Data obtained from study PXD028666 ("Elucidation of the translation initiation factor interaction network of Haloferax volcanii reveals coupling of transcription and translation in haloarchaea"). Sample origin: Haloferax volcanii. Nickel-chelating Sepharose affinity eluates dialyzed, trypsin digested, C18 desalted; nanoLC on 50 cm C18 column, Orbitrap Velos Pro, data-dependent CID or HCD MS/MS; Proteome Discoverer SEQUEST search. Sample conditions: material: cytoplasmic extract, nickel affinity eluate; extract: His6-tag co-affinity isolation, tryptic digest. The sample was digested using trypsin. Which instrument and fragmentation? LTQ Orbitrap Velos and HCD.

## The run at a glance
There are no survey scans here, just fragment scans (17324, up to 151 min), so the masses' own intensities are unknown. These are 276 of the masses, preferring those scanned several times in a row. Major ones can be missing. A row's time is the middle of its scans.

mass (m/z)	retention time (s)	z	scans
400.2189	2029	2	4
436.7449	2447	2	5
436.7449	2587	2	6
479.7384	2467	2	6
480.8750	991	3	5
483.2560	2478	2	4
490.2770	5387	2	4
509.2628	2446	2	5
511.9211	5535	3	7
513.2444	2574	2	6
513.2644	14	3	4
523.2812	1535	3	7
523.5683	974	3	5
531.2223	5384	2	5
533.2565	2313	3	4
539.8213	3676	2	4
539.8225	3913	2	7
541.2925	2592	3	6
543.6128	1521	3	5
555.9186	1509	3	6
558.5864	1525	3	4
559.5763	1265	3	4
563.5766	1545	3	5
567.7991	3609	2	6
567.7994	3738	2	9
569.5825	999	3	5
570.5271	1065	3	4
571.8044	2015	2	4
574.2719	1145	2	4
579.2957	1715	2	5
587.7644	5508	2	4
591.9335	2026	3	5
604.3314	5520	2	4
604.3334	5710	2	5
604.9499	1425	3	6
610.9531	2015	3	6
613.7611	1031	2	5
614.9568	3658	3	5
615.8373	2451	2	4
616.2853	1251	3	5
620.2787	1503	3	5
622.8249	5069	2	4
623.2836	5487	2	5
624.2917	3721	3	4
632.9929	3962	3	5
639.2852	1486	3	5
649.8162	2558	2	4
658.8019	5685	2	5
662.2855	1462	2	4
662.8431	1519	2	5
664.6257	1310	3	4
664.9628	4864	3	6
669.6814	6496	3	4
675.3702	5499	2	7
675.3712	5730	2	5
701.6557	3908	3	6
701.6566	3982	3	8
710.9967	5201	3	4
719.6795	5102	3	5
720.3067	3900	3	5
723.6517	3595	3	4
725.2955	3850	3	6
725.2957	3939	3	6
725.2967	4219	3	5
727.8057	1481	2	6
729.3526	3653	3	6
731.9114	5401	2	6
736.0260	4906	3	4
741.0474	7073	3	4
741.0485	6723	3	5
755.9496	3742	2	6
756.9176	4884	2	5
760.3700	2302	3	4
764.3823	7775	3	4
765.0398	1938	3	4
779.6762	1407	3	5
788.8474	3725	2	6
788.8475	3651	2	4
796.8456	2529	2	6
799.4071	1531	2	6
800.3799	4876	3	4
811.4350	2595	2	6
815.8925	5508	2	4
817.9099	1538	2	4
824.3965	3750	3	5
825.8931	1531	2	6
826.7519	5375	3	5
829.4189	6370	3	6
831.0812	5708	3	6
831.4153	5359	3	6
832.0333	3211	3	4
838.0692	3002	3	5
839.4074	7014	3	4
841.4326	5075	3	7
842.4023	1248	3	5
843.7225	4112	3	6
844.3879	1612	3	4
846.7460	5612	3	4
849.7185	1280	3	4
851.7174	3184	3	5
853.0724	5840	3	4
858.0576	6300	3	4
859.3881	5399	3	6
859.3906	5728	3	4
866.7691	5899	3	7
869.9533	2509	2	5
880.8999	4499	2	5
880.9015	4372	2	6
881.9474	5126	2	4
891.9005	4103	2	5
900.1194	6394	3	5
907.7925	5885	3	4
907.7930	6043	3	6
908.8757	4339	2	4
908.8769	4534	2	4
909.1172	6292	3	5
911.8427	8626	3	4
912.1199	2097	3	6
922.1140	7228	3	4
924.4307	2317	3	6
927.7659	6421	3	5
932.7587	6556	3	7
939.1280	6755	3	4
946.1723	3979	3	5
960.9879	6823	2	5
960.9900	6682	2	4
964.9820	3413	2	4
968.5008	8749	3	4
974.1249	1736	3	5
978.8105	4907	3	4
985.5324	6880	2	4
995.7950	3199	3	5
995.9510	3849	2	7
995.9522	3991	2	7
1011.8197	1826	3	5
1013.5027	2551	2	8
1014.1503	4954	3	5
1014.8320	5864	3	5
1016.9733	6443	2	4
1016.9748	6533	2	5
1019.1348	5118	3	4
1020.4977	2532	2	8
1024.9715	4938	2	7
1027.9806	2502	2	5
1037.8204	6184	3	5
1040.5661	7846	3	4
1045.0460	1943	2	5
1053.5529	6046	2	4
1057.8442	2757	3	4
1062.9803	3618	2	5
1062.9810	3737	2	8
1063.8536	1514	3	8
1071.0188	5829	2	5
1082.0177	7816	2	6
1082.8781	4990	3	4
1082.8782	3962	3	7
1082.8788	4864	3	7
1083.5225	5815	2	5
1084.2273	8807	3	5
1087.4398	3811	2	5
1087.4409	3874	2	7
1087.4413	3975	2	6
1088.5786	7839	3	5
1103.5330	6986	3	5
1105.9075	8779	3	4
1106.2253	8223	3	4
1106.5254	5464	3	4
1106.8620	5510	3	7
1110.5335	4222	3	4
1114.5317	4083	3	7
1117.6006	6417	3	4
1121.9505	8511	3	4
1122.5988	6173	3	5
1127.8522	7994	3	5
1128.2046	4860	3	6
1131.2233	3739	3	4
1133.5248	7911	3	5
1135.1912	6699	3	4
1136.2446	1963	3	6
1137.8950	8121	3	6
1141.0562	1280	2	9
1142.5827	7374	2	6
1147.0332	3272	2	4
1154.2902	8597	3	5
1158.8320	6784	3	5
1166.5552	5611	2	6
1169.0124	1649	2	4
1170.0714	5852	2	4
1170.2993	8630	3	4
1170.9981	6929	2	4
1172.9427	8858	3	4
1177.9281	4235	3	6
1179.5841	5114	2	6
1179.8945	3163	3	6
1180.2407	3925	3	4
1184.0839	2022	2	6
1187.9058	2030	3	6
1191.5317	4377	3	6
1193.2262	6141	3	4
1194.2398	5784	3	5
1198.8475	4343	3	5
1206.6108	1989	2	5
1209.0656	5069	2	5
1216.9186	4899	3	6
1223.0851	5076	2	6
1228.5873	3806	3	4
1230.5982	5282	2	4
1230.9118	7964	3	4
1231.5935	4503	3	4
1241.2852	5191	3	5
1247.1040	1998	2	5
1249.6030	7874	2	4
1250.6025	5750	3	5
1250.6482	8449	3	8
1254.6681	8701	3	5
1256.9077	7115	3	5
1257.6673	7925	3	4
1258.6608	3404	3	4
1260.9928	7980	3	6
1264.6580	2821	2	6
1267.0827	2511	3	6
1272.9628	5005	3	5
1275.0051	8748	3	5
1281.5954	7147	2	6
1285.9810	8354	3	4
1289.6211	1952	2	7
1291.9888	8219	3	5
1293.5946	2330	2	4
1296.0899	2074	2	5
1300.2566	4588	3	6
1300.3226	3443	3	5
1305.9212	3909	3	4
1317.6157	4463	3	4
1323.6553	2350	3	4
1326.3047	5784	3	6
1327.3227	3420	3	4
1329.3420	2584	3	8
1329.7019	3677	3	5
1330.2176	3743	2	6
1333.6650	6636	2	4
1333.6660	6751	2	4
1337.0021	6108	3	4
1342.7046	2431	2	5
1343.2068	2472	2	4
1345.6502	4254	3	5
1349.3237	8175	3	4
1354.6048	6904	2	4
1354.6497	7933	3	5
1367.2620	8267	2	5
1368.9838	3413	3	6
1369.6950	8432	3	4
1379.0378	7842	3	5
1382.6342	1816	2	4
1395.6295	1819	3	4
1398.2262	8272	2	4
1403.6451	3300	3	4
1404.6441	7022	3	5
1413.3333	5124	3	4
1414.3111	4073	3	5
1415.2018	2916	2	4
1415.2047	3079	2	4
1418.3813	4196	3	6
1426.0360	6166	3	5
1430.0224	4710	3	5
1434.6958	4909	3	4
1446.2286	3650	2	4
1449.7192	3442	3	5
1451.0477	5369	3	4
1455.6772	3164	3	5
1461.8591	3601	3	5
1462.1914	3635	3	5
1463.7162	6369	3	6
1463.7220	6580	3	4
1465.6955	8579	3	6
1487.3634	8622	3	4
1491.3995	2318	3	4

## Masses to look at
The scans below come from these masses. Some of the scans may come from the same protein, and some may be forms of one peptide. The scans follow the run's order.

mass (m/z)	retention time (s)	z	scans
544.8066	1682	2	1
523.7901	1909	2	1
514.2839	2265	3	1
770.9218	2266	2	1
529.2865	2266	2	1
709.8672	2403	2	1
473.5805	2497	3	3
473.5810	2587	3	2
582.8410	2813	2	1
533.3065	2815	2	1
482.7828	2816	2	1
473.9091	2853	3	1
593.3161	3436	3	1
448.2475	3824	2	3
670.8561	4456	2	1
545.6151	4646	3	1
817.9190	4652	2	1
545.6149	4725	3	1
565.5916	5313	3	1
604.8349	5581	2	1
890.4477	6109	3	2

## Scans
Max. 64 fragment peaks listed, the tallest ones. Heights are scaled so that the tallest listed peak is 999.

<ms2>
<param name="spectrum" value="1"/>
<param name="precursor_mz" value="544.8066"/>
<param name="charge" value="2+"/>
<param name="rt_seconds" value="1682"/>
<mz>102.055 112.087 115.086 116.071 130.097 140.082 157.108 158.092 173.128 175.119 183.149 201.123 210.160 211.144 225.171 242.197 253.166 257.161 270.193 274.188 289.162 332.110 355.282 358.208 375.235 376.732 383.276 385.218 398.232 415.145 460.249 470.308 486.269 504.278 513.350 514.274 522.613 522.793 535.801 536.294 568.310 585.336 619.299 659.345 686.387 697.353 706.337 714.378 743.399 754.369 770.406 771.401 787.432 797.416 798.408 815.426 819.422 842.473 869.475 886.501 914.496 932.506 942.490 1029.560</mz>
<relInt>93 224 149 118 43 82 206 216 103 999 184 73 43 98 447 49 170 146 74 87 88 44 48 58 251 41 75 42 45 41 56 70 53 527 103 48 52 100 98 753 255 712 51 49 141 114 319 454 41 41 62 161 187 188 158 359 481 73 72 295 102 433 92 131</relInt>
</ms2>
Candidate sequences:
* RLLSDETVR [0.99]
Source protein: Winged helix-turn-helix transcriptional regulator (FQA18_15905, A0A558G7F8)
Annotation: 175.119: y1, 274.188: y2, 375.235: y3, 504.278: y4, 619.299: y5, 706.337: y6, 819.422: y7, 932.506: y8, 270.193: b2, 383.276: b3, 470.308: b4, 585.336: b5, 714.378: b6, 815.426: b7, 914.496: b8, 157.108: y1-H2O, 158.092: y1-NH3, 257.161: y2-NH3, 358.208: y3-NH3, 486.269: y4-H2O, 253.166: b2-NH3, 568.310: b5-NH3, 697.353: b6-NH3, 797.416: b7-H2O, 242.197: a2, 355.282: a3, 686.387: a6, 787.432: a7, 886.501: a8, 535.801: precursor-H2O++, 536.294: precursor-NH3++, 173.128: internal LS-CO, 201.123: internal LS, 332.110: internal SDE, 102.055: imm. E, 112.087: imm. R-NH3

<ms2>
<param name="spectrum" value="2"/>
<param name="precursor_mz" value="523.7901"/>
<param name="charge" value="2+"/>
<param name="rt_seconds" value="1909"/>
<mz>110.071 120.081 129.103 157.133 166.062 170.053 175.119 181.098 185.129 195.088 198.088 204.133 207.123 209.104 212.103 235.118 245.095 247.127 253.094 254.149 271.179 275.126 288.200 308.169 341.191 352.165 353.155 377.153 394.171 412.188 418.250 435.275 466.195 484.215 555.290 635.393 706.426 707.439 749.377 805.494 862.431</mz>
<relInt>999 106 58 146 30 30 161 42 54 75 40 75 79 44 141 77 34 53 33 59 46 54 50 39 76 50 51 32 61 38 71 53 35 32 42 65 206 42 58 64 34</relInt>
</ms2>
Candidate sequences: no reliable match

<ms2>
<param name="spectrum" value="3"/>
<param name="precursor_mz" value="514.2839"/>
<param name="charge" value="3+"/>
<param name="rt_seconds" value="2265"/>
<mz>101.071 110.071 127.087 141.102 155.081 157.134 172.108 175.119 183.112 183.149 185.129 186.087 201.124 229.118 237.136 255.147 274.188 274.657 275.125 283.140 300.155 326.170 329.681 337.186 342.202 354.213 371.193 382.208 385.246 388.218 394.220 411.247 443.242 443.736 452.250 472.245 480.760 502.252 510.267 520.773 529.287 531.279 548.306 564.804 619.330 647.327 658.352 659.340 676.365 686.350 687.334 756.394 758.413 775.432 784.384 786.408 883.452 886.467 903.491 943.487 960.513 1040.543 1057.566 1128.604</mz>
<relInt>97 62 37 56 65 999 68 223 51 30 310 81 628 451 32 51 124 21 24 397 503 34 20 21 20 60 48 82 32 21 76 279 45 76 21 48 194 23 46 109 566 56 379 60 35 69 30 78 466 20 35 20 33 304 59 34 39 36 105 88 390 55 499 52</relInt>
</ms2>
Candidate sequences:
* ALDLAPGQVQHHVR [0.99]
Source protein: Winged helix-turn-helix transcriptional regulator (FQA18_15905, A0A558G7F8)
Annotation: 175.119: y1, 274.188: y2, 411.247: y3, 548.306: y4, 274.657: y4++, 676.365: y5, 775.432: y6, 388.218: y6++, 903.491: y7, 452.250: y7++, 960.513: y8, 480.760: y8++, 1057.566: y9, 529.287: y9++, 1128.604: y10, 564.804: y10++, 185.129: b2, 300.155: b3, 394.220: y3-NH3, 531.279: y4-NH3, 659.340: y5-NH3, 758.413: y6-NH3, 886.467: y7-NH3, 443.736: y7-NH3++, 943.487: y8-NH3, 472.245: y8-NH3++, 1040.543: y9-NH3, 520.773: y9-NH3++, 157.134: a2, 127.087: internal PG-CO, 155.081: internal PG, 186.087: internal GQ, 201.124: internal LD-CO, 229.118: internal LD, 237.136: internal HV, 275.125: internal HH, 283.140: internal PGQ, 342.202: internal LDL, 382.208: internal PGQV, 502.252: internal VQHH, 510.267: internal PGQVQ, 647.327: internal PGQVQH, 101.071: imm. Q, 110.071: imm. H

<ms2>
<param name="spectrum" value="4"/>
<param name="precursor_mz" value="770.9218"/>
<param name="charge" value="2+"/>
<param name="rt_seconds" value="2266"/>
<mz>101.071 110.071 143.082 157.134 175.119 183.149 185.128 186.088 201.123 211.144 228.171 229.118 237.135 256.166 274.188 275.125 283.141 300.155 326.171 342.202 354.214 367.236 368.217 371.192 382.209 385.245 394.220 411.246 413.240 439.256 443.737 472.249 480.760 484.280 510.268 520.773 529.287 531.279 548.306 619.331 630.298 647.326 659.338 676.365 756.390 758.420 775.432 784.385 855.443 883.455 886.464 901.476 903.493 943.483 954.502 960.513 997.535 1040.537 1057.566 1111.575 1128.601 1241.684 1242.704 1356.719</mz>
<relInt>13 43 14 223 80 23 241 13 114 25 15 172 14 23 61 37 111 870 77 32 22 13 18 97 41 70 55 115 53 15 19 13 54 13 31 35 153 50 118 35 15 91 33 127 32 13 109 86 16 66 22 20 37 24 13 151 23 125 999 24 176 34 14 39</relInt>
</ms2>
The same neutral mass as scan 3, at another charge and at about the same time. Shared peaks include scan 3's y5, y6, y7, y8, y8++, y9, y9++ and y10.
Candidate sequences:
* ALDLAPGQVQHHVR [0.99]
Source protein: Winged helix-turn-helix transcriptional regulator (FQA18_15905, A0A558G7F8)
Annotation: 175.119: y1, 274.188: y2, 411.246: y3, 548.306: y4, 676.365: y5, 775.432: y6, 903.493: y7, 960.513: y8, 480.760: y8++, 1057.566: y9, 529.287: y9++, 1128.601: y10, 1241.684: y11, 1356.719: y12, 185.128: b2, 300.155: b3, 413.240: b4, 484.280: b5, 394.220: y3-NH3, 531.279: y4-NH3, 659.338: y5-NH3, 886.464: y7-NH3, 443.737: y7-NH3++, 943.483: y8-NH3, 472.249: y8-NH3++, 1040.537: y9-NH3, 520.773: y9-NH3++, 1111.575: y10-NH3, 157.134: a2, 385.245: a4, 186.088: internal GQ, 201.123: internal LD-CO, 229.118: internal LD, 237.135: internal HV, 275.125: internal HH, 283.141: internal PGQ, 342.202: internal LDL, 382.209: internal PGQV, 510.268: internal PGQVQ, 647.326: internal PGQVQH, 101.071: imm. Q, 110.071: imm. H

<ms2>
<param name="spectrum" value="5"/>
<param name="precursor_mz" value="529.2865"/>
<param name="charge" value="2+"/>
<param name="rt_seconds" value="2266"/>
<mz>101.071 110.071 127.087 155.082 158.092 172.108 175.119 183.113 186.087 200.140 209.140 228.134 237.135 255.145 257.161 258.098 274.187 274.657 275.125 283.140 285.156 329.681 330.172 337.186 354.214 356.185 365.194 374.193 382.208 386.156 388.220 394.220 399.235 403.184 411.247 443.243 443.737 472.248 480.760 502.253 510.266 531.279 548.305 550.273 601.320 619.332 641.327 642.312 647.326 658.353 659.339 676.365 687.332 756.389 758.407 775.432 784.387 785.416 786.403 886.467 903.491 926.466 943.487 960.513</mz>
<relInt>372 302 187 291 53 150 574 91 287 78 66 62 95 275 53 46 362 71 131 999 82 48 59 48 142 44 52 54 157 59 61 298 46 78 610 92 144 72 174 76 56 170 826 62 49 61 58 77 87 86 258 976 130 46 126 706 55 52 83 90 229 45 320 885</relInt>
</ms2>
Relative to scan 4, the neutral mass is about 483.27 Da lighter. The peaks in common include that scan's y2, y3, y4, y5, y6, y7, y8 and y8++.
Candidate sequences:
* PGQVQHHVR [0.99]
Source protein: Winged helix-turn-helix transcriptional regulator (FQA18_15905, A0A558G7F8)
Annotation: 175.119: y1, 274.187: y2, 411.247: y3, 548.305: y4, 274.657: y4++, 676.365: y5, 775.432: y6, 388.220: y6++, 903.491: y7, 960.513: y8, 480.760: y8++, 155.082: b2, 283.140: b3, 382.208: b4, 510.266: b5, 647.326: b6, 784.387: b7, 158.092: y1-NH3, 257.161: y2-NH3, 394.220: y3-NH3, 531.279: y4-NH3, 659.339: y5-NH3, 330.172: y5-NH3++, 758.407: y6-NH3, 886.467: y7-NH3, 443.737: y7-NH3++, 943.487: y8-NH3, 472.248: y8-NH3++, 127.087: a2, 255.145: a3, 354.214: a4, 619.332: a6, 756.389: a7, 186.087: internal GQ, 200.140: internal QV-CO, 209.140: internal HV-CO, 228.134: internal QV, 237.135: internal HV, 275.125: internal HH, 285.156: internal GQV, 365.194: internal VQH, 374.193: internal HHV, 403.184: internal QHH, 502.253: internal VQHH, 101.071: imm. Q, 110.071: imm. H

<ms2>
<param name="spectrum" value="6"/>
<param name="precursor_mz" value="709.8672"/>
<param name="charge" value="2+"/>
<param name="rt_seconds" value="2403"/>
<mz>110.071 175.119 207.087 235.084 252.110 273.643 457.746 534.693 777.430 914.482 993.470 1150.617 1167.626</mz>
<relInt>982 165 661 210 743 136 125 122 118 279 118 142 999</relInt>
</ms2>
Candidate sequences:
* HNPGVHFNELVR [0.90]
Source protein: Winged helix-turn-helix transcriptional regulator (FQA18_15905, A0A558G7F8)
Annotation: 175.119: y1, 777.430: y6, 914.482: y7, 457.746: y7++, 1167.626: y10, 252.110: b2, 1150.617: y10-NH3, 235.084: b2-NH3, 110.071: imm. H

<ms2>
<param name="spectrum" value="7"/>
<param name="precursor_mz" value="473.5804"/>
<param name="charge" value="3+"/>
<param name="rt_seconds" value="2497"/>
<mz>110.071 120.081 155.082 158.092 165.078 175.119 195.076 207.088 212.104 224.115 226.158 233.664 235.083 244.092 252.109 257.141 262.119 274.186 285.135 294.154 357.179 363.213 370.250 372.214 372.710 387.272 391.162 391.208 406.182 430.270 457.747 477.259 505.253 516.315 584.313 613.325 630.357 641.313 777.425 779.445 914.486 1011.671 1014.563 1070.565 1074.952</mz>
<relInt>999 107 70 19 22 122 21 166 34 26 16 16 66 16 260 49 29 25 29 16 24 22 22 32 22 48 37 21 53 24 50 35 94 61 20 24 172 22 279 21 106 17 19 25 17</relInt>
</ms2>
The same neutral mass as scan 6, in a different charge state, but 2 min later. Shared peaks include scan 6's b2, y1, y6, y7 and y7++.
Candidate sequences:
* HNPGVHFNELVR [0.99]
Source protein: Winged helix-turn-helix transcriptional regulator (FQA18_15905, A0A558G7F8)
Annotation: 175.119: y1, 274.186: y2, 387.272: y3, 516.315: y4, 630.357: y5, 777.425: y6, 914.486: y7, 457.747: y7++, 1070.565: y9, 584.313: y10++, 252.109: b2, 406.182: b4, 505.253: b5, 158.092: y1-NH3, 370.250: y3-NH3, 613.325: y5-NH3, 235.083: b2-NH3, 224.115: a2, 477.259: a5, 155.082: internal PG, 212.104: internal NP, 244.092: internal NE, 257.141: internal HF-CO, 262.119: internal FN, 285.135: internal HF, 294.154: internal GVH, 357.179: internal NEL, 391.162: internal FNE, 391.208: internal PGVH, 110.071: imm. H, 120.081: imm. F

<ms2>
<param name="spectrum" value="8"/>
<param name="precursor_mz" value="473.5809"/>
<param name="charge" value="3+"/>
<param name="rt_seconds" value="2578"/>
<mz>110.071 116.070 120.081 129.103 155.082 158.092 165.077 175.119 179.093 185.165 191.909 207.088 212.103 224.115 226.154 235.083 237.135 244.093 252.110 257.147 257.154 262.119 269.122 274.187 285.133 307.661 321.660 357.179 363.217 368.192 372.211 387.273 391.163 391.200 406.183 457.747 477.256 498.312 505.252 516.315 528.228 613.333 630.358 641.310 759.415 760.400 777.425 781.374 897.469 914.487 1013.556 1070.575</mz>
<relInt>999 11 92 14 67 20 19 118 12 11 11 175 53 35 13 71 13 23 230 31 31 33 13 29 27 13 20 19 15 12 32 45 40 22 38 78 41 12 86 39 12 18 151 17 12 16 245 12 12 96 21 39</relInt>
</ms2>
Same neutral mass as scan 6, in a different charge state, but 3 min later. Recurring here: that scan's b2, y1, y6, y7 and y7++.
Candidate sequences:
* HNPGVHFNELVR [0.99]
Source protein: Winged helix-turn-helix transcriptional regulator (FQA18_15905, A0A558G7F8)
Annotation: 175.119: y1, 274.187: y2, 387.273: y3, 516.315: y4, 630.358: y5, 777.425: y6, 914.487: y7, 457.747: y7++, 1013.556: y8, 1070.575: y9, 252.110: b2, 406.183: b4, 505.252: b5, 321.660: b6++, 158.092: y1-NH3, 613.333: y5-NH3, 759.415: y6-H2O, 760.400: y6-NH3, 235.083: b2-NH3, 224.115: a2, 477.256: a5, 155.082: internal PG, 212.103: internal NP, 237.135: internal VH, 244.093: internal NE, 262.119: internal FN, 285.133: internal HF, 357.179: internal NEL, 368.192: internal NPGV, 391.163: internal FNE, 110.071: imm. H, 120.081: imm. F

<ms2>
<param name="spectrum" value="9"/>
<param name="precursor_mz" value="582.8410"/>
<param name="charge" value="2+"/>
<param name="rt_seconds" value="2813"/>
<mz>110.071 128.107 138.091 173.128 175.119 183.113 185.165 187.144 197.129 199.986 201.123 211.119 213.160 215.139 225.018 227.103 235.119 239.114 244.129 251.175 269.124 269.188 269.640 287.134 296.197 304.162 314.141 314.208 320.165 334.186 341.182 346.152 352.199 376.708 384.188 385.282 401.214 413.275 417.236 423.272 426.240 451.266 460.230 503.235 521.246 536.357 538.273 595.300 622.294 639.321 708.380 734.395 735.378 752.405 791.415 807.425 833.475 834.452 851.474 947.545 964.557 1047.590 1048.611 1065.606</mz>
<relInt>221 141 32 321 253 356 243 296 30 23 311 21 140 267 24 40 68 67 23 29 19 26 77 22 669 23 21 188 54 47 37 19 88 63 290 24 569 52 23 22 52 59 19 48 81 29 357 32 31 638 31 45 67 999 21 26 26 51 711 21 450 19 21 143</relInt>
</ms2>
Candidate sequences:
* VTLVLTHPER [0.99]
Source protein: Winged helix-turn-helix transcriptional regulator (FQA18_15905, A0A558G7F8)
Annotation: 175.119: y1, 304.162: y2, 401.214: y3, 538.273: y4, 639.321: y5, 320.165: y5++, 752.405: y6, 376.708: y6++, 851.474: y7, 426.240: y7++, 964.557: y8, 1065.606: y9, 201.123: b2, 314.208: b3, 413.275: b4, 287.134: y2-NH3, 384.188: y3-NH3, 521.246: y4-NH3, 622.294: y5-NH3, 734.395: y6-H2O, 735.378: y6-NH3, 834.452: y7-NH3, 417.236: y7-H2O++, 1047.590: y9-H2O, 183.113: b2-H2O, 296.197: b3-H2O, 173.128: a2, 385.282: a4, 185.165: internal LV-CO, 187.144: internal TL-CO, 197.129: internal TL-H2O, 211.119: internal TH-CO, 213.160: internal LV, 215.139: internal TL, 227.103: internal PE, 235.119: internal HP, 239.114: internal TH, 334.186: internal LTH-H2O, 352.199: internal LTH, 451.266: internal VLTH, 110.071: imm. H

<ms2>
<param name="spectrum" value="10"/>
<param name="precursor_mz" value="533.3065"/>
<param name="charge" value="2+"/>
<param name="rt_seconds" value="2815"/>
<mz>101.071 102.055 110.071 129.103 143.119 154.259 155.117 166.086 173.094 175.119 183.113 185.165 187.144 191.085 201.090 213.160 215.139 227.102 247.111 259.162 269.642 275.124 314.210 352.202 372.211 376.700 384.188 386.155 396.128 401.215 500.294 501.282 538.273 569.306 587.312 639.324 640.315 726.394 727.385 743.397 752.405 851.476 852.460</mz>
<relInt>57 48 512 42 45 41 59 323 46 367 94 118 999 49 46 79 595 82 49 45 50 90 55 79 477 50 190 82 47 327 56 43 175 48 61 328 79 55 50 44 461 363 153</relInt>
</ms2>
Relative to scan 9, this peptide measures about 99.07 Da lighter. Shared peaks include scan 9's y1, y3, y4, y5, y6 and y7. Shifted by that mass: scan 9's b3 to 215.139 (b2 here), b4 to 314.210 (b3 here).
Candidate sequences:
* TLVLTHPER [0.99]
Source protein: Winged helix-turn-helix transcriptional regulator (FQA18_15905, A0A558G7F8)
Annotation: 175.119: y1, 401.215: y3, 538.273: y4, 269.642: y4++, 639.324: y5, 752.405: y6, 851.476: y7, 215.139: b2, 314.210: b3, 384.188: y3-NH3, 187.144: a2, 185.165: internal LV-CO, 213.160: internal LV, 227.102: internal PE, 102.055: imm. E, 110.071: imm. H

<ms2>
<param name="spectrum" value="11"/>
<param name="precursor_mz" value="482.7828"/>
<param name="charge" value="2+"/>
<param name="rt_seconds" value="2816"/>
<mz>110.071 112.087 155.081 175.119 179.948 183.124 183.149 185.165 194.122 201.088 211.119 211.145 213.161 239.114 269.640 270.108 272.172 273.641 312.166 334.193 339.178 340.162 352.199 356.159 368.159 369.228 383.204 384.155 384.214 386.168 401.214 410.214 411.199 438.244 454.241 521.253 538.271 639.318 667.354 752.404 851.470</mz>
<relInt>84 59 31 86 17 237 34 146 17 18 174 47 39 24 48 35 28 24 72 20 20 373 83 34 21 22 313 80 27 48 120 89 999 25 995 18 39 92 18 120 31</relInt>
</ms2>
Relative to scan 10, the neutral mass is about 101.05 Da lighter. Shared peaks include scan 10's y1, y3, y4, y4++, y5, y6 and y7. Shifted by that mass: that scan's b3 to 213.161 (b2 here).
Candidate sequences:
* LVLTHPER [0.99]
Source protein: Winged helix-turn-helix transcriptional regulator (FQA18_15905, A0A558G7F8)
Annotation: 175.119: y1, 401.214: y3, 538.271: y4, 269.640: y4++, 639.318: y5, 752.404: y6, 851.470: y7, 213.161: b2, 383.204: y3-H2O, 521.253: y4-NH3, 185.165: a2, 352.199: internal LTH, 110.071: imm. H, 112.087: imm. R-NH3

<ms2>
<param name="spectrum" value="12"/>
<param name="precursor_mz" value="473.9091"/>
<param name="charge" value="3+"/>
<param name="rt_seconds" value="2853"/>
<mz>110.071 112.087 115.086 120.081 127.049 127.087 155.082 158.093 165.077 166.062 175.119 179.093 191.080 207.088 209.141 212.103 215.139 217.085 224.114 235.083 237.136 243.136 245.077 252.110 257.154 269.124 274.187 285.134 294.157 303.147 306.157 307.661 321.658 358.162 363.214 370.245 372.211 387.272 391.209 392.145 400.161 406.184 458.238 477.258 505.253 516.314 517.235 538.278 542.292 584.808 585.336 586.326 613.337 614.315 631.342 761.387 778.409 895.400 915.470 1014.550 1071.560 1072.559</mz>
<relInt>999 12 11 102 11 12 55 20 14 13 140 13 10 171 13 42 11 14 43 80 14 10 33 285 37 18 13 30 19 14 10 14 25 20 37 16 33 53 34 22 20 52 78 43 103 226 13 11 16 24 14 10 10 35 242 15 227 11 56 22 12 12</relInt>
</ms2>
Against scan 8, the neutral mass is about 0.98 Da heavier. The peaks in common include that scan's b2, b4, b5, b6++, y1, y2, y3 and y4. Moved by the same mass, divided by the ion's charge: scan 8's y5 to 631.342, y6 to 778.409, y7 to 915.470, y7++ to 458.238, y9 to 1071.560.
Candidate sequences:
* HNPGVHFN[+0.9840]ELVR [0.99]
Source protein: Winged helix-turn-helix transcriptional regulator (FQA18_15905, A0A558G7F8)
Annotation: 175.119: y1, 274.187: y2, 387.272: y3, 516.314: y4, 631.342: y5, 778.409: y6, 915.470: y7, 458.238: y7++, 1071.560: y9, 584.808: y10++, 252.110: b2, 406.184: b4, 505.253: b5, 321.658: b6++, 158.093: y1-NH3, 370.245: y3-NH3, 613.337: y5-H2O, 614.315: y5-NH3, 307.661: y5-NH3++, 761.387: y6-NH3, 235.083: b2-NH3, 224.114: a2, 477.258: a5, 127.087: internal PG-CO, 155.082: internal PG, 209.141: internal VH-CO, 212.103: internal NP, 215.139: internal EL-CO, 237.136: internal VH, 243.136: internal EL, 245.077: internal N[+0.9840]E, 269.124: internal NPG, 285.134: internal HF, 294.157: internal GVH, 358.162: internal N[+0.9840]EL, 391.209: internal PGVH, 392.145: internal FN[+0.9840]E, 400.161: internal HFN[+0.9840], 538.278: internal PGVHF, 110.071: imm. H, 112.087: imm. R-NH3, 120.081: imm. F, 1072.559: y9 iso1

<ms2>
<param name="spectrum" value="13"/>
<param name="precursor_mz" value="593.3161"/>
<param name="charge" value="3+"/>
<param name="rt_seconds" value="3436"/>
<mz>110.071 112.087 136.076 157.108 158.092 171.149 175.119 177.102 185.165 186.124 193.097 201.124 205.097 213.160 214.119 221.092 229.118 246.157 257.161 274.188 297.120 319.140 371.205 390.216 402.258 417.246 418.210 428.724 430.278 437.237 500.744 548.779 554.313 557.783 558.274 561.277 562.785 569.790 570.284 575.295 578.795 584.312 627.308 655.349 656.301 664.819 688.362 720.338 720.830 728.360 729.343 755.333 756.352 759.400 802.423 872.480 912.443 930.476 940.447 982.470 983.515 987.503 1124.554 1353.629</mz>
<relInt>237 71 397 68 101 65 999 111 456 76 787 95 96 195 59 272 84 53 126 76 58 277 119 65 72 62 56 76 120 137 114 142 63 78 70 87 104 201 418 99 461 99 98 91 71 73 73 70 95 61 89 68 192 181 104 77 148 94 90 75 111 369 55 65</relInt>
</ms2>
Candidate sequences:
* IVVIDNHGQFTHLER [0.99]
Source protein: GMP synthase [glutamine-hydrolyzing] subunit A (guaAA, A0A6C0UW80)
Annotation: 175.119: y1, 417.246: y3, 655.349: y5, 802.423: y6, 930.476: y7, 987.503: y8, 1124.554: y9, 562.785: y9++, 1353.629: y11, 213.160: b2, 157.108: y1-H2O, 158.092: y1-NH3, 185.165: a2, 110.071: imm. H, 112.087: imm. R-NH3

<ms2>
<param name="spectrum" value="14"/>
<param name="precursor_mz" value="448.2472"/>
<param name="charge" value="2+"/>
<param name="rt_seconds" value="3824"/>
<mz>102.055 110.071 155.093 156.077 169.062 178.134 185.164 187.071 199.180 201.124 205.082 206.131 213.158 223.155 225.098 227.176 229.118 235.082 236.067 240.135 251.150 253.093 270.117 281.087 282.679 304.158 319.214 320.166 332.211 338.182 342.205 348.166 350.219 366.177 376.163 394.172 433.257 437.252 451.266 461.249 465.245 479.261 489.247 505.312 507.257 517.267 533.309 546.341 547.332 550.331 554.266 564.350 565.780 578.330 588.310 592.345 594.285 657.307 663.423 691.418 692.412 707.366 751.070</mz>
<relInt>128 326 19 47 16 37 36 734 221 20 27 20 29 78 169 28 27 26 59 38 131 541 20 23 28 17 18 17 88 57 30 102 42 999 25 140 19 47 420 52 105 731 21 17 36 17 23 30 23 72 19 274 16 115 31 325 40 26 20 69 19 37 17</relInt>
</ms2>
Candidate sequences:
* LLDHLVEG [0.40]
Source protein: Winged helix-turn-helix transcriptional regulator (FQA18_15905, A0A558G7F8), if the peptide is right
Annotation: 205.082: y2, 227.176: b2, 342.205: b3, 479.261: b4, 240.135: b4++, 592.345: b5, 691.418: b6, 187.071: y2-H2O, 461.249: b4-H2O, 199.180: a2, 451.266: a4, 564.350: a5, 663.423: a6, 350.219: internal HLV, 366.177: internal LDH, 465.245: internal DHLV, 102.055: imm. E, 110.071: imm. H

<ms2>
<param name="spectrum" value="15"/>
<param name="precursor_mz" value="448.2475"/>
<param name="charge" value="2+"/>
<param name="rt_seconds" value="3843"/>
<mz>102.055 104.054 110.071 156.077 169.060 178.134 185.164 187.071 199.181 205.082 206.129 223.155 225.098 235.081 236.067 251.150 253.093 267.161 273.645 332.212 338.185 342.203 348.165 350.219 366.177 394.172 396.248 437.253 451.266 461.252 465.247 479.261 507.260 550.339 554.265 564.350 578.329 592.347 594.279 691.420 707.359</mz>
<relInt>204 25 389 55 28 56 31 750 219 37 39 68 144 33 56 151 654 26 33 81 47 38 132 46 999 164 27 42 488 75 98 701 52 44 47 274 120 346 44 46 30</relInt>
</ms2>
Candidate sequences:
* LLDHLVEG [0.45]
Source protein: Winged helix-turn-helix transcriptional regulator (FQA18_15905, A0A558G7F8), if the peptide is right
Annotation: 205.082: y2, 342.203: b3, 479.261: b4, 592.347: b5, 691.420: b6, 187.071: y2-H2O, 461.252: b4-H2O, 199.181: a2, 451.266: a4, 564.350: a5, 350.219: internal HLV, 366.177: internal LDH, 465.247: internal DHLV, 102.055: imm. E, 110.071: imm. H

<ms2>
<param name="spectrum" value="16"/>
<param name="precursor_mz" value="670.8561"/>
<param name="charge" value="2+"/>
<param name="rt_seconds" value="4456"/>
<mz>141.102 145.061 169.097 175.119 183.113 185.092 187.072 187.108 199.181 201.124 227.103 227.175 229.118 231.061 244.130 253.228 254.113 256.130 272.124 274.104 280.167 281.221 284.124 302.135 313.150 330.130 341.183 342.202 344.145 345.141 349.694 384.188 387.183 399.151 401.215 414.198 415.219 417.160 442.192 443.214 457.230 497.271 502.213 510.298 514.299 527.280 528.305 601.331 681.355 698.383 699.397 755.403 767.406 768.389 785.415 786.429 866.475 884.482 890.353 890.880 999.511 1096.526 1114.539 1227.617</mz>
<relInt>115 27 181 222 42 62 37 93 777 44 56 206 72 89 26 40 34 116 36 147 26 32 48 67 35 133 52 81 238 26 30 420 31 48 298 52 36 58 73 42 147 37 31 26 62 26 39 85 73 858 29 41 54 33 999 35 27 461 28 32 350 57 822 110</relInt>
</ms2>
Candidate sequences:
* LLDDVSPSLPER [0.99]
Source protein: Winged helix-turn-helix transcriptional regulator (FQA18_15905, A0A558G7F8)
Annotation: 175.119: y1, 401.215: y3, 514.299: y4, 601.331: y5, 698.383: y6, 349.694: y6++, 785.415: y7, 884.482: y8, 999.511: y9, 1114.539: y10, 1227.617: y11, 227.175: b2, 342.202: b3, 457.230: b4, 384.188: y3-NH3, 497.271: y4-NH3, 681.355: y6-NH3, 341.183: y6-NH3++, 767.406: y7-H2O, 768.389: y7-NH3, 866.475: y8-H2O, 1096.526: y10-H2O, 199.181: a2, 169.097: internal VS-H2O, 183.113: internal SL-H2O, 185.092: internal SP, 187.108: internal VS, 201.124: internal SL, 227.103: internal PE, 229.118: internal LD, 231.061: internal DD, 254.113: internal SPS-H2O, 272.124: internal SPS, 284.124: internal DVS-H2O, 302.135: internal DVS, 330.130: internal DDV, 344.145: internal LDD, 417.160: internal DDVS, 443.214: internal LDDV

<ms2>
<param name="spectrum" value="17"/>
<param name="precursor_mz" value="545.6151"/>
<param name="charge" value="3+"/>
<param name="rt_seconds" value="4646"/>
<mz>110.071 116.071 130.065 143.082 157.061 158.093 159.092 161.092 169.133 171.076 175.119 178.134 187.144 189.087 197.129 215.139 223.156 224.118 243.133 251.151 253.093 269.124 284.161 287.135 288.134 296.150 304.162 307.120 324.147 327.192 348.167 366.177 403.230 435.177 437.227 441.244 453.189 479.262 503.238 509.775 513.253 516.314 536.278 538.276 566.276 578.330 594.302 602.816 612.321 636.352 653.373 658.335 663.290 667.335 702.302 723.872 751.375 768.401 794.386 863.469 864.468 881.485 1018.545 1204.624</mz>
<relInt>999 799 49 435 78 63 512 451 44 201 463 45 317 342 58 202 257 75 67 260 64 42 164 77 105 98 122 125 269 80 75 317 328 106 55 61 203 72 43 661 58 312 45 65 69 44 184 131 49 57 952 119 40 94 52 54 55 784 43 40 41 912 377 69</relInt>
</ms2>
Candidate sequences:
* STLEWHLDHLVER [0.99]
Source protein: Winged helix-turn-helix transcriptional regulator (FQA18_15905, A0A558G7F8)
Annotation: 175.119: y1, 304.162: y2, 403.230: y3, 516.314: y4, 653.373: y5, 327.192: y5++, 768.401: y6, 881.485: y7, 441.244: y7++, 1018.545: y8, 509.775: y8++, 1204.624: y9, 602.816: y9++, 667.335: y10++, 723.872: y11++, 189.087: b2, 158.093: y1-NH3, 287.135: y2-NH3, 636.352: y5-NH3, 751.375: y6-NH3, 863.469: y7-H2O, 594.302: y9-NH3++, 658.335: y10-H2O++, 171.076: b2-H2O, 284.161: b3-H2O, 161.092: a2, 187.144: internal TL-CO, 197.129: internal TL-H2O, 215.139: internal TL, 223.156: internal HL-CO, 243.133: internal LE, 251.151: internal HL, 253.093: internal DH, 296.150: internal WH-CO, 324.147: internal WH, 366.177: internal HLD, 435.177: internal EWH-H2O, 437.227: internal WHL, 453.189: internal EWH, 479.262: internal LDHL, 503.238: internal HLDH, 566.276: internal LEWH, 110.071: imm. H, 159.092: imm. W, 864.468: y7-H2O iso1

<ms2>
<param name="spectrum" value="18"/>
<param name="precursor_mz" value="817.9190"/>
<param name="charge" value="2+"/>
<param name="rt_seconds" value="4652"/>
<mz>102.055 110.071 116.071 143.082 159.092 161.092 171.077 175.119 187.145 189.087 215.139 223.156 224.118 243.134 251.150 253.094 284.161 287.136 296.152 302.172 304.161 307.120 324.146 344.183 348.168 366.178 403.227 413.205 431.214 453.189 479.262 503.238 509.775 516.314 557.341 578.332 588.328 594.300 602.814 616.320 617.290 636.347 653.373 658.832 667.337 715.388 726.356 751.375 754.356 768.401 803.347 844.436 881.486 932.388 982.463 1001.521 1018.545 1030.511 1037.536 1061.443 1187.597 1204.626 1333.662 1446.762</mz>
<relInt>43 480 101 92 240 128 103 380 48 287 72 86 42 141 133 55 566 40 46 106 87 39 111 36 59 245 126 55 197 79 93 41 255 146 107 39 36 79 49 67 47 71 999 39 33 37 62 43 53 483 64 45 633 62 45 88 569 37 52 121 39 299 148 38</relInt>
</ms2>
The same neutral mass as scan 17, in a different charge state and at about the same time. Shared peaks include scan 17's y5, y6, y7, y8, y8++, y9, y9++ and y10++.
Candidate sequences:
* STLEWHLDHLVER [0.99]
Source protein: Winged helix-turn-helix transcriptional regulator (FQA18_15905, A0A558G7F8)
Annotation: 175.119: y1, 304.161: y2, 403.227: y3, 516.314: y4, 653.373: y5, 768.401: y6, 881.486: y7, 1018.545: y8, 509.775: y8++, 1204.626: y9, 602.814: y9++, 1333.662: y10, 667.337: y10++, 1446.762: y11, 189.087: b2, 302.172: b3, 431.214: b4, 617.290: b5, 754.356: b6, 982.463: b8, 287.136: y2-NH3, 636.347: y5-NH3, 751.375: y6-NH3, 1001.521: y8-NH3, 1187.597: y9-NH3, 594.300: y9-NH3++, 171.077: b2-H2O, 284.161: b3-H2O, 413.205: b4-H2O, 161.092: a2, 726.356: a6, 187.145: internal TL-CO, 215.139: internal TL, 223.156: internal HL-CO, 243.134: internal LE, 251.150: internal HL, 253.094: internal DH, 296.152: internal WH-CO, 324.146: internal WH, 344.183: internal TLE, 366.178: internal HLD, 453.189: internal EWH, 479.262: internal LDHL, 503.238: internal HLDH, 102.055: imm. E, 110.071: imm. H, 159.092: imm. W

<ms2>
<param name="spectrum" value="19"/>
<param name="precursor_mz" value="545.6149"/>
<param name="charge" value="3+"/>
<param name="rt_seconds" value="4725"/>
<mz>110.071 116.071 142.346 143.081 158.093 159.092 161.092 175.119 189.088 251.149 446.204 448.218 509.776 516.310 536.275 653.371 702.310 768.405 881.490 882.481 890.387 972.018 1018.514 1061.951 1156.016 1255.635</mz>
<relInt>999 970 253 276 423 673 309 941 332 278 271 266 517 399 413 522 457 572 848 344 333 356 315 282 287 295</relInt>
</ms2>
The same neutral mass as scan 18, in a different charge state. The peaks in common include scan 18's b2, y1, y4, y5, y6, y7 and y8++.
Candidate sequences:
* STLEWHLDHLVER [0.99]
Source protein: Winged helix-turn-helix transcriptional regulator (FQA18_15905, A0A558G7F8)
Annotation: 175.119: y1, 516.310: y4, 653.371: y5, 768.405: y6, 881.490: y7, 509.776: y8++, 189.088: b2, 158.093: y1-NH3, 161.092: a2, 251.149: internal HL, 110.071: imm. H, 159.092: imm. W

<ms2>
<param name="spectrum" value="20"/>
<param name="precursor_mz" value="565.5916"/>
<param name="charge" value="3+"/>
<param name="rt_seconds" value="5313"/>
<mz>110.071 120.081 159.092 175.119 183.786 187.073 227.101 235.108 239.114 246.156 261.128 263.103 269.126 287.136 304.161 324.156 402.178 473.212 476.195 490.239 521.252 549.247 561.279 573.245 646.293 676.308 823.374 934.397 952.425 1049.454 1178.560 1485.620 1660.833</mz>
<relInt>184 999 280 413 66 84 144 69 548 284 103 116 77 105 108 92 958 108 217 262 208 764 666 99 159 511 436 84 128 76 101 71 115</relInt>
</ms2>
Candidate sequences:
* THYFPPEFDAWER [0.99]
Source protein: Winged helix-turn-helix transcriptional regulator (FQA18_15905, A0A558G7F8)
Annotation: 175.119: y1, 304.161: y2, 490.239: y3, 561.279: y4, 676.308: y5, 823.374: y6, 952.425: y7, 239.114: b2, 402.178: b3, 549.247: b4, 646.293: b5, 287.136: y2-NH3, 473.212: y3-NH3, 521.252: a4, 187.073: internal DA, 227.101: internal PE, 235.108: internal FD-CO, 263.103: internal FD, 324.156: internal PPE, 110.071: imm. H, 120.081: imm. F, 159.092: imm. W

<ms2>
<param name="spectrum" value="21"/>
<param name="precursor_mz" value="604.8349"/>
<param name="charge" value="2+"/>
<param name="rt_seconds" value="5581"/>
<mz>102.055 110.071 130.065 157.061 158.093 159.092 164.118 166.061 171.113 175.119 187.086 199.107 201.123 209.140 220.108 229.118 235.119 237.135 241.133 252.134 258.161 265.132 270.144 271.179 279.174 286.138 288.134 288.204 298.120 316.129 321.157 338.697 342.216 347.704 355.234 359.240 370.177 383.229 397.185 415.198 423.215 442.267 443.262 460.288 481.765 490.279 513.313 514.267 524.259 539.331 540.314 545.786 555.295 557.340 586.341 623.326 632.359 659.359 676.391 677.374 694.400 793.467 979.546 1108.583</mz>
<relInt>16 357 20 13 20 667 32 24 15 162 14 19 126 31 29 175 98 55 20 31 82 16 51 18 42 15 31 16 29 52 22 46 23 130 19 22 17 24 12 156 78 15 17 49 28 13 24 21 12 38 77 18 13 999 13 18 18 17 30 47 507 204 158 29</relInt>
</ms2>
Candidate sequences: unidentified

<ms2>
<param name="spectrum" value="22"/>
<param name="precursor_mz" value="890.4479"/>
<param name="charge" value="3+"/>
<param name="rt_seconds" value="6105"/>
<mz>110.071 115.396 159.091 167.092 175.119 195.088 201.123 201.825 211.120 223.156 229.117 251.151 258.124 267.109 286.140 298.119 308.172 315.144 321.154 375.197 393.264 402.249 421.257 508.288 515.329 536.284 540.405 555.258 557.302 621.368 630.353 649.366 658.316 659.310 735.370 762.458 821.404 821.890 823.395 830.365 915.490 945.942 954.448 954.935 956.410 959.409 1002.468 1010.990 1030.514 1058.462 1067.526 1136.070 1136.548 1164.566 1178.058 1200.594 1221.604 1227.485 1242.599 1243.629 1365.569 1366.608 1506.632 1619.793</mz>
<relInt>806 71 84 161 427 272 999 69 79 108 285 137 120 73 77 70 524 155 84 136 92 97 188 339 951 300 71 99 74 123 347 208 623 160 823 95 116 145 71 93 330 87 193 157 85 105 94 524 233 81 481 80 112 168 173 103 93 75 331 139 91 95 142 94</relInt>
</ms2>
Candidate sequences:
* DILGHLLEHGDARPDDVADDIGVAR [0.99]
Source protein: Winged helix-turn-helix transcriptional regulator (FQA18_15905, A0A558G7F8)
Annotation: 175.119: y1, 402.249: y4, 515.329: y5, 630.353: y6, 915.490: y9, 1030.514: y10, 1242.599: y12, 735.370: y14++, 821.404: y16++, 954.448: y18++, 1010.990: y19++, 1067.526: y20++, 1136.070: y21++, 1164.566: y22++, 229.117: b2, 536.284: b5, 649.366: b6, 762.458: b7, 1200.594: b11, 945.942: y18-NH3++, 1002.468: y19-NH3++, 201.123: a2, 508.288: a5, 621.368: a6, 167.092: internal GH-CO, 195.088: internal GH, 223.156: internal HL-CO, 251.151: internal HL, 267.109: internal EH, 286.140: internal DVA, 308.172: internal LGH, 421.257: internal ILGH, 110.071: imm. H
Another precursor seems to contribute: WAGVSGYVEGDPADAER [z=2] - 258.124: b2, 315.144: b3, 375.197: y3, 658.316: y6, 830.365: y8, 959.409: y9

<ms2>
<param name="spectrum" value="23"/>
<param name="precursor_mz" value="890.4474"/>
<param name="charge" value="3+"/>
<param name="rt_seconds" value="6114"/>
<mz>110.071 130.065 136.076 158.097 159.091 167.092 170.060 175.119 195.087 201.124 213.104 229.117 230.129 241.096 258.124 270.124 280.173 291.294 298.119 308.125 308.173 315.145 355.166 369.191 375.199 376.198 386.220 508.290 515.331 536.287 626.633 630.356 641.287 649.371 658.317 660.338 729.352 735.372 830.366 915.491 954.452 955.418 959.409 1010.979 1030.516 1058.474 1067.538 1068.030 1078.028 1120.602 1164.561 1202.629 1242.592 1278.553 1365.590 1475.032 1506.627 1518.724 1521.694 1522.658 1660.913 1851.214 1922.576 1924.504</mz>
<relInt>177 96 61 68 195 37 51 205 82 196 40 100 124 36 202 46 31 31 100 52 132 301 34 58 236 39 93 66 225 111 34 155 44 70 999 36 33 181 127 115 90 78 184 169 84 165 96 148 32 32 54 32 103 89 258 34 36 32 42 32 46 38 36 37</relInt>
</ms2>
Same precursor as scan 22 and at about the same time. The peaks in common include scan 22's y9, y10, y12, y14++, y18++, y19++, y20++ and y22++.
Candidate sequences:
* DILGHLLEHGDARPDDVADDIGVAR [0.99]
Source protein: Winged helix-turn-helix transcriptional regulator (FQA18_15905, A0A558G7F8)
Annotation: 175.119: y1, 515.331: y5, 630.356: y6, 915.491: y9, 1030.516: y10, 1242.592: y12, 735.372: y14++, 954.452: y18++, 1010.979: y19++, 1067.538: y20++, 1164.561: y22++, 229.117: b2, 536.287: b5, 649.371: b6, 201.124: a2, 508.290: a5, 308.173: internal LGH, 369.191: internal RPD, 110.071: imm. H
Another precursor seems to contribute: WAGVSGYVEGDPADAER [z=2] - 258.124: b2, 315.145: b3, 375.199: y3, 658.317: y6, 830.366: y8, 959.409: y9, 1058.474: y10, 1278.553: y12, 1365.590: y13

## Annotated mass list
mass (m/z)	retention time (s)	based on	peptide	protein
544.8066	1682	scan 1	RLLSDETVR	Winged helix-turn-helix transcriptional regulator (A0A558G7F8)
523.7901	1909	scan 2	not assigned	-
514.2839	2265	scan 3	ALDLAPGQVQHHVR	Winged helix-turn-helix transcriptional regulator (A0A558G7F8)
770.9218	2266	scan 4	ALDLAPGQVQHHVR	Winged helix-turn-helix transcriptional regulator (A0A558G7F8)
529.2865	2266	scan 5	PGQVQHHVR	Winged helix-turn-helix transcriptional regulator (A0A558G7F8)
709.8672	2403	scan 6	HNPGVHFNELVR	Winged helix-turn-helix transcriptional regulator (A0A558G7F8)
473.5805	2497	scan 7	HNPGVHFNELVR	Winged helix-turn-helix transcriptional regulator (A0A558G7F8)
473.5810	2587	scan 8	HNPGVHFNELVR	Winged helix-turn-helix transcriptional regulator (A0A558G7F8)
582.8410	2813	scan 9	VTLVLTHPER	Winged helix-turn-helix transcriptional regulator (A0A558G7F8)
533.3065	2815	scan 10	TLVLTHPER	Winged helix-turn-helix transcriptional regulator (A0A558G7F8)
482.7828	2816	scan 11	LVLTHPER	Winged helix-turn-helix transcriptional regulator (A0A558G7F8)
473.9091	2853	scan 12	HNPGVHFN[+0.9840]ELVR	Winged helix-turn-helix transcriptional regulator (A0A558G7F8)
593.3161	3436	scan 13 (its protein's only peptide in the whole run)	IVVIDNHGQFTHLER	guaAA (rests on one peptide)
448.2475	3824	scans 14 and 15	LLDHLVEG (only a guess)	Winged helix-turn-helix transcriptional regulator (A0A558G7F8), if the peptide is right
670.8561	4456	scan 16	LLDDVSPSLPER	Winged helix-turn-helix transcriptional regulator (A0A558G7F8)
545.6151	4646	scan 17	STLEWHLDHLVER	Winged helix-turn-helix transcriptional regulator (A0A558G7F8)
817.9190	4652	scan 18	STLEWHLDHLVER	Winged helix-turn-helix transcriptional regulator (A0A558G7F8)
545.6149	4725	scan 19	STLEWHLDHLVER	Winged helix-turn-helix transcriptional regulator (A0A558G7F8)
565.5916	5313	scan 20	THYFPPEFDAWER	Winged helix-turn-helix transcriptional regulator (A0A558G7F8)
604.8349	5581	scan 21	not assigned	-
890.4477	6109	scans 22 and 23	DILGHLLEHGDARPDDVADDIGVAR	Winged helix-turn-helix transcriptional regulator (A0A558G7F8)

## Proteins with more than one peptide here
- Scans 1, 3, 4, 5, 6, 7, 8, 9, 10, 11, 12, 16, 17, 18, 19, 20, 22 and 23: 11 peptides of Winged helix-turn-helix transcriptional regulator (FQA18_15905, A0A558G7F8). These scans cover residues 14-48, 56-68, 81-118, 131-140 and 144-155 of its 170 residues. Scans 14 and 15 may belong here too.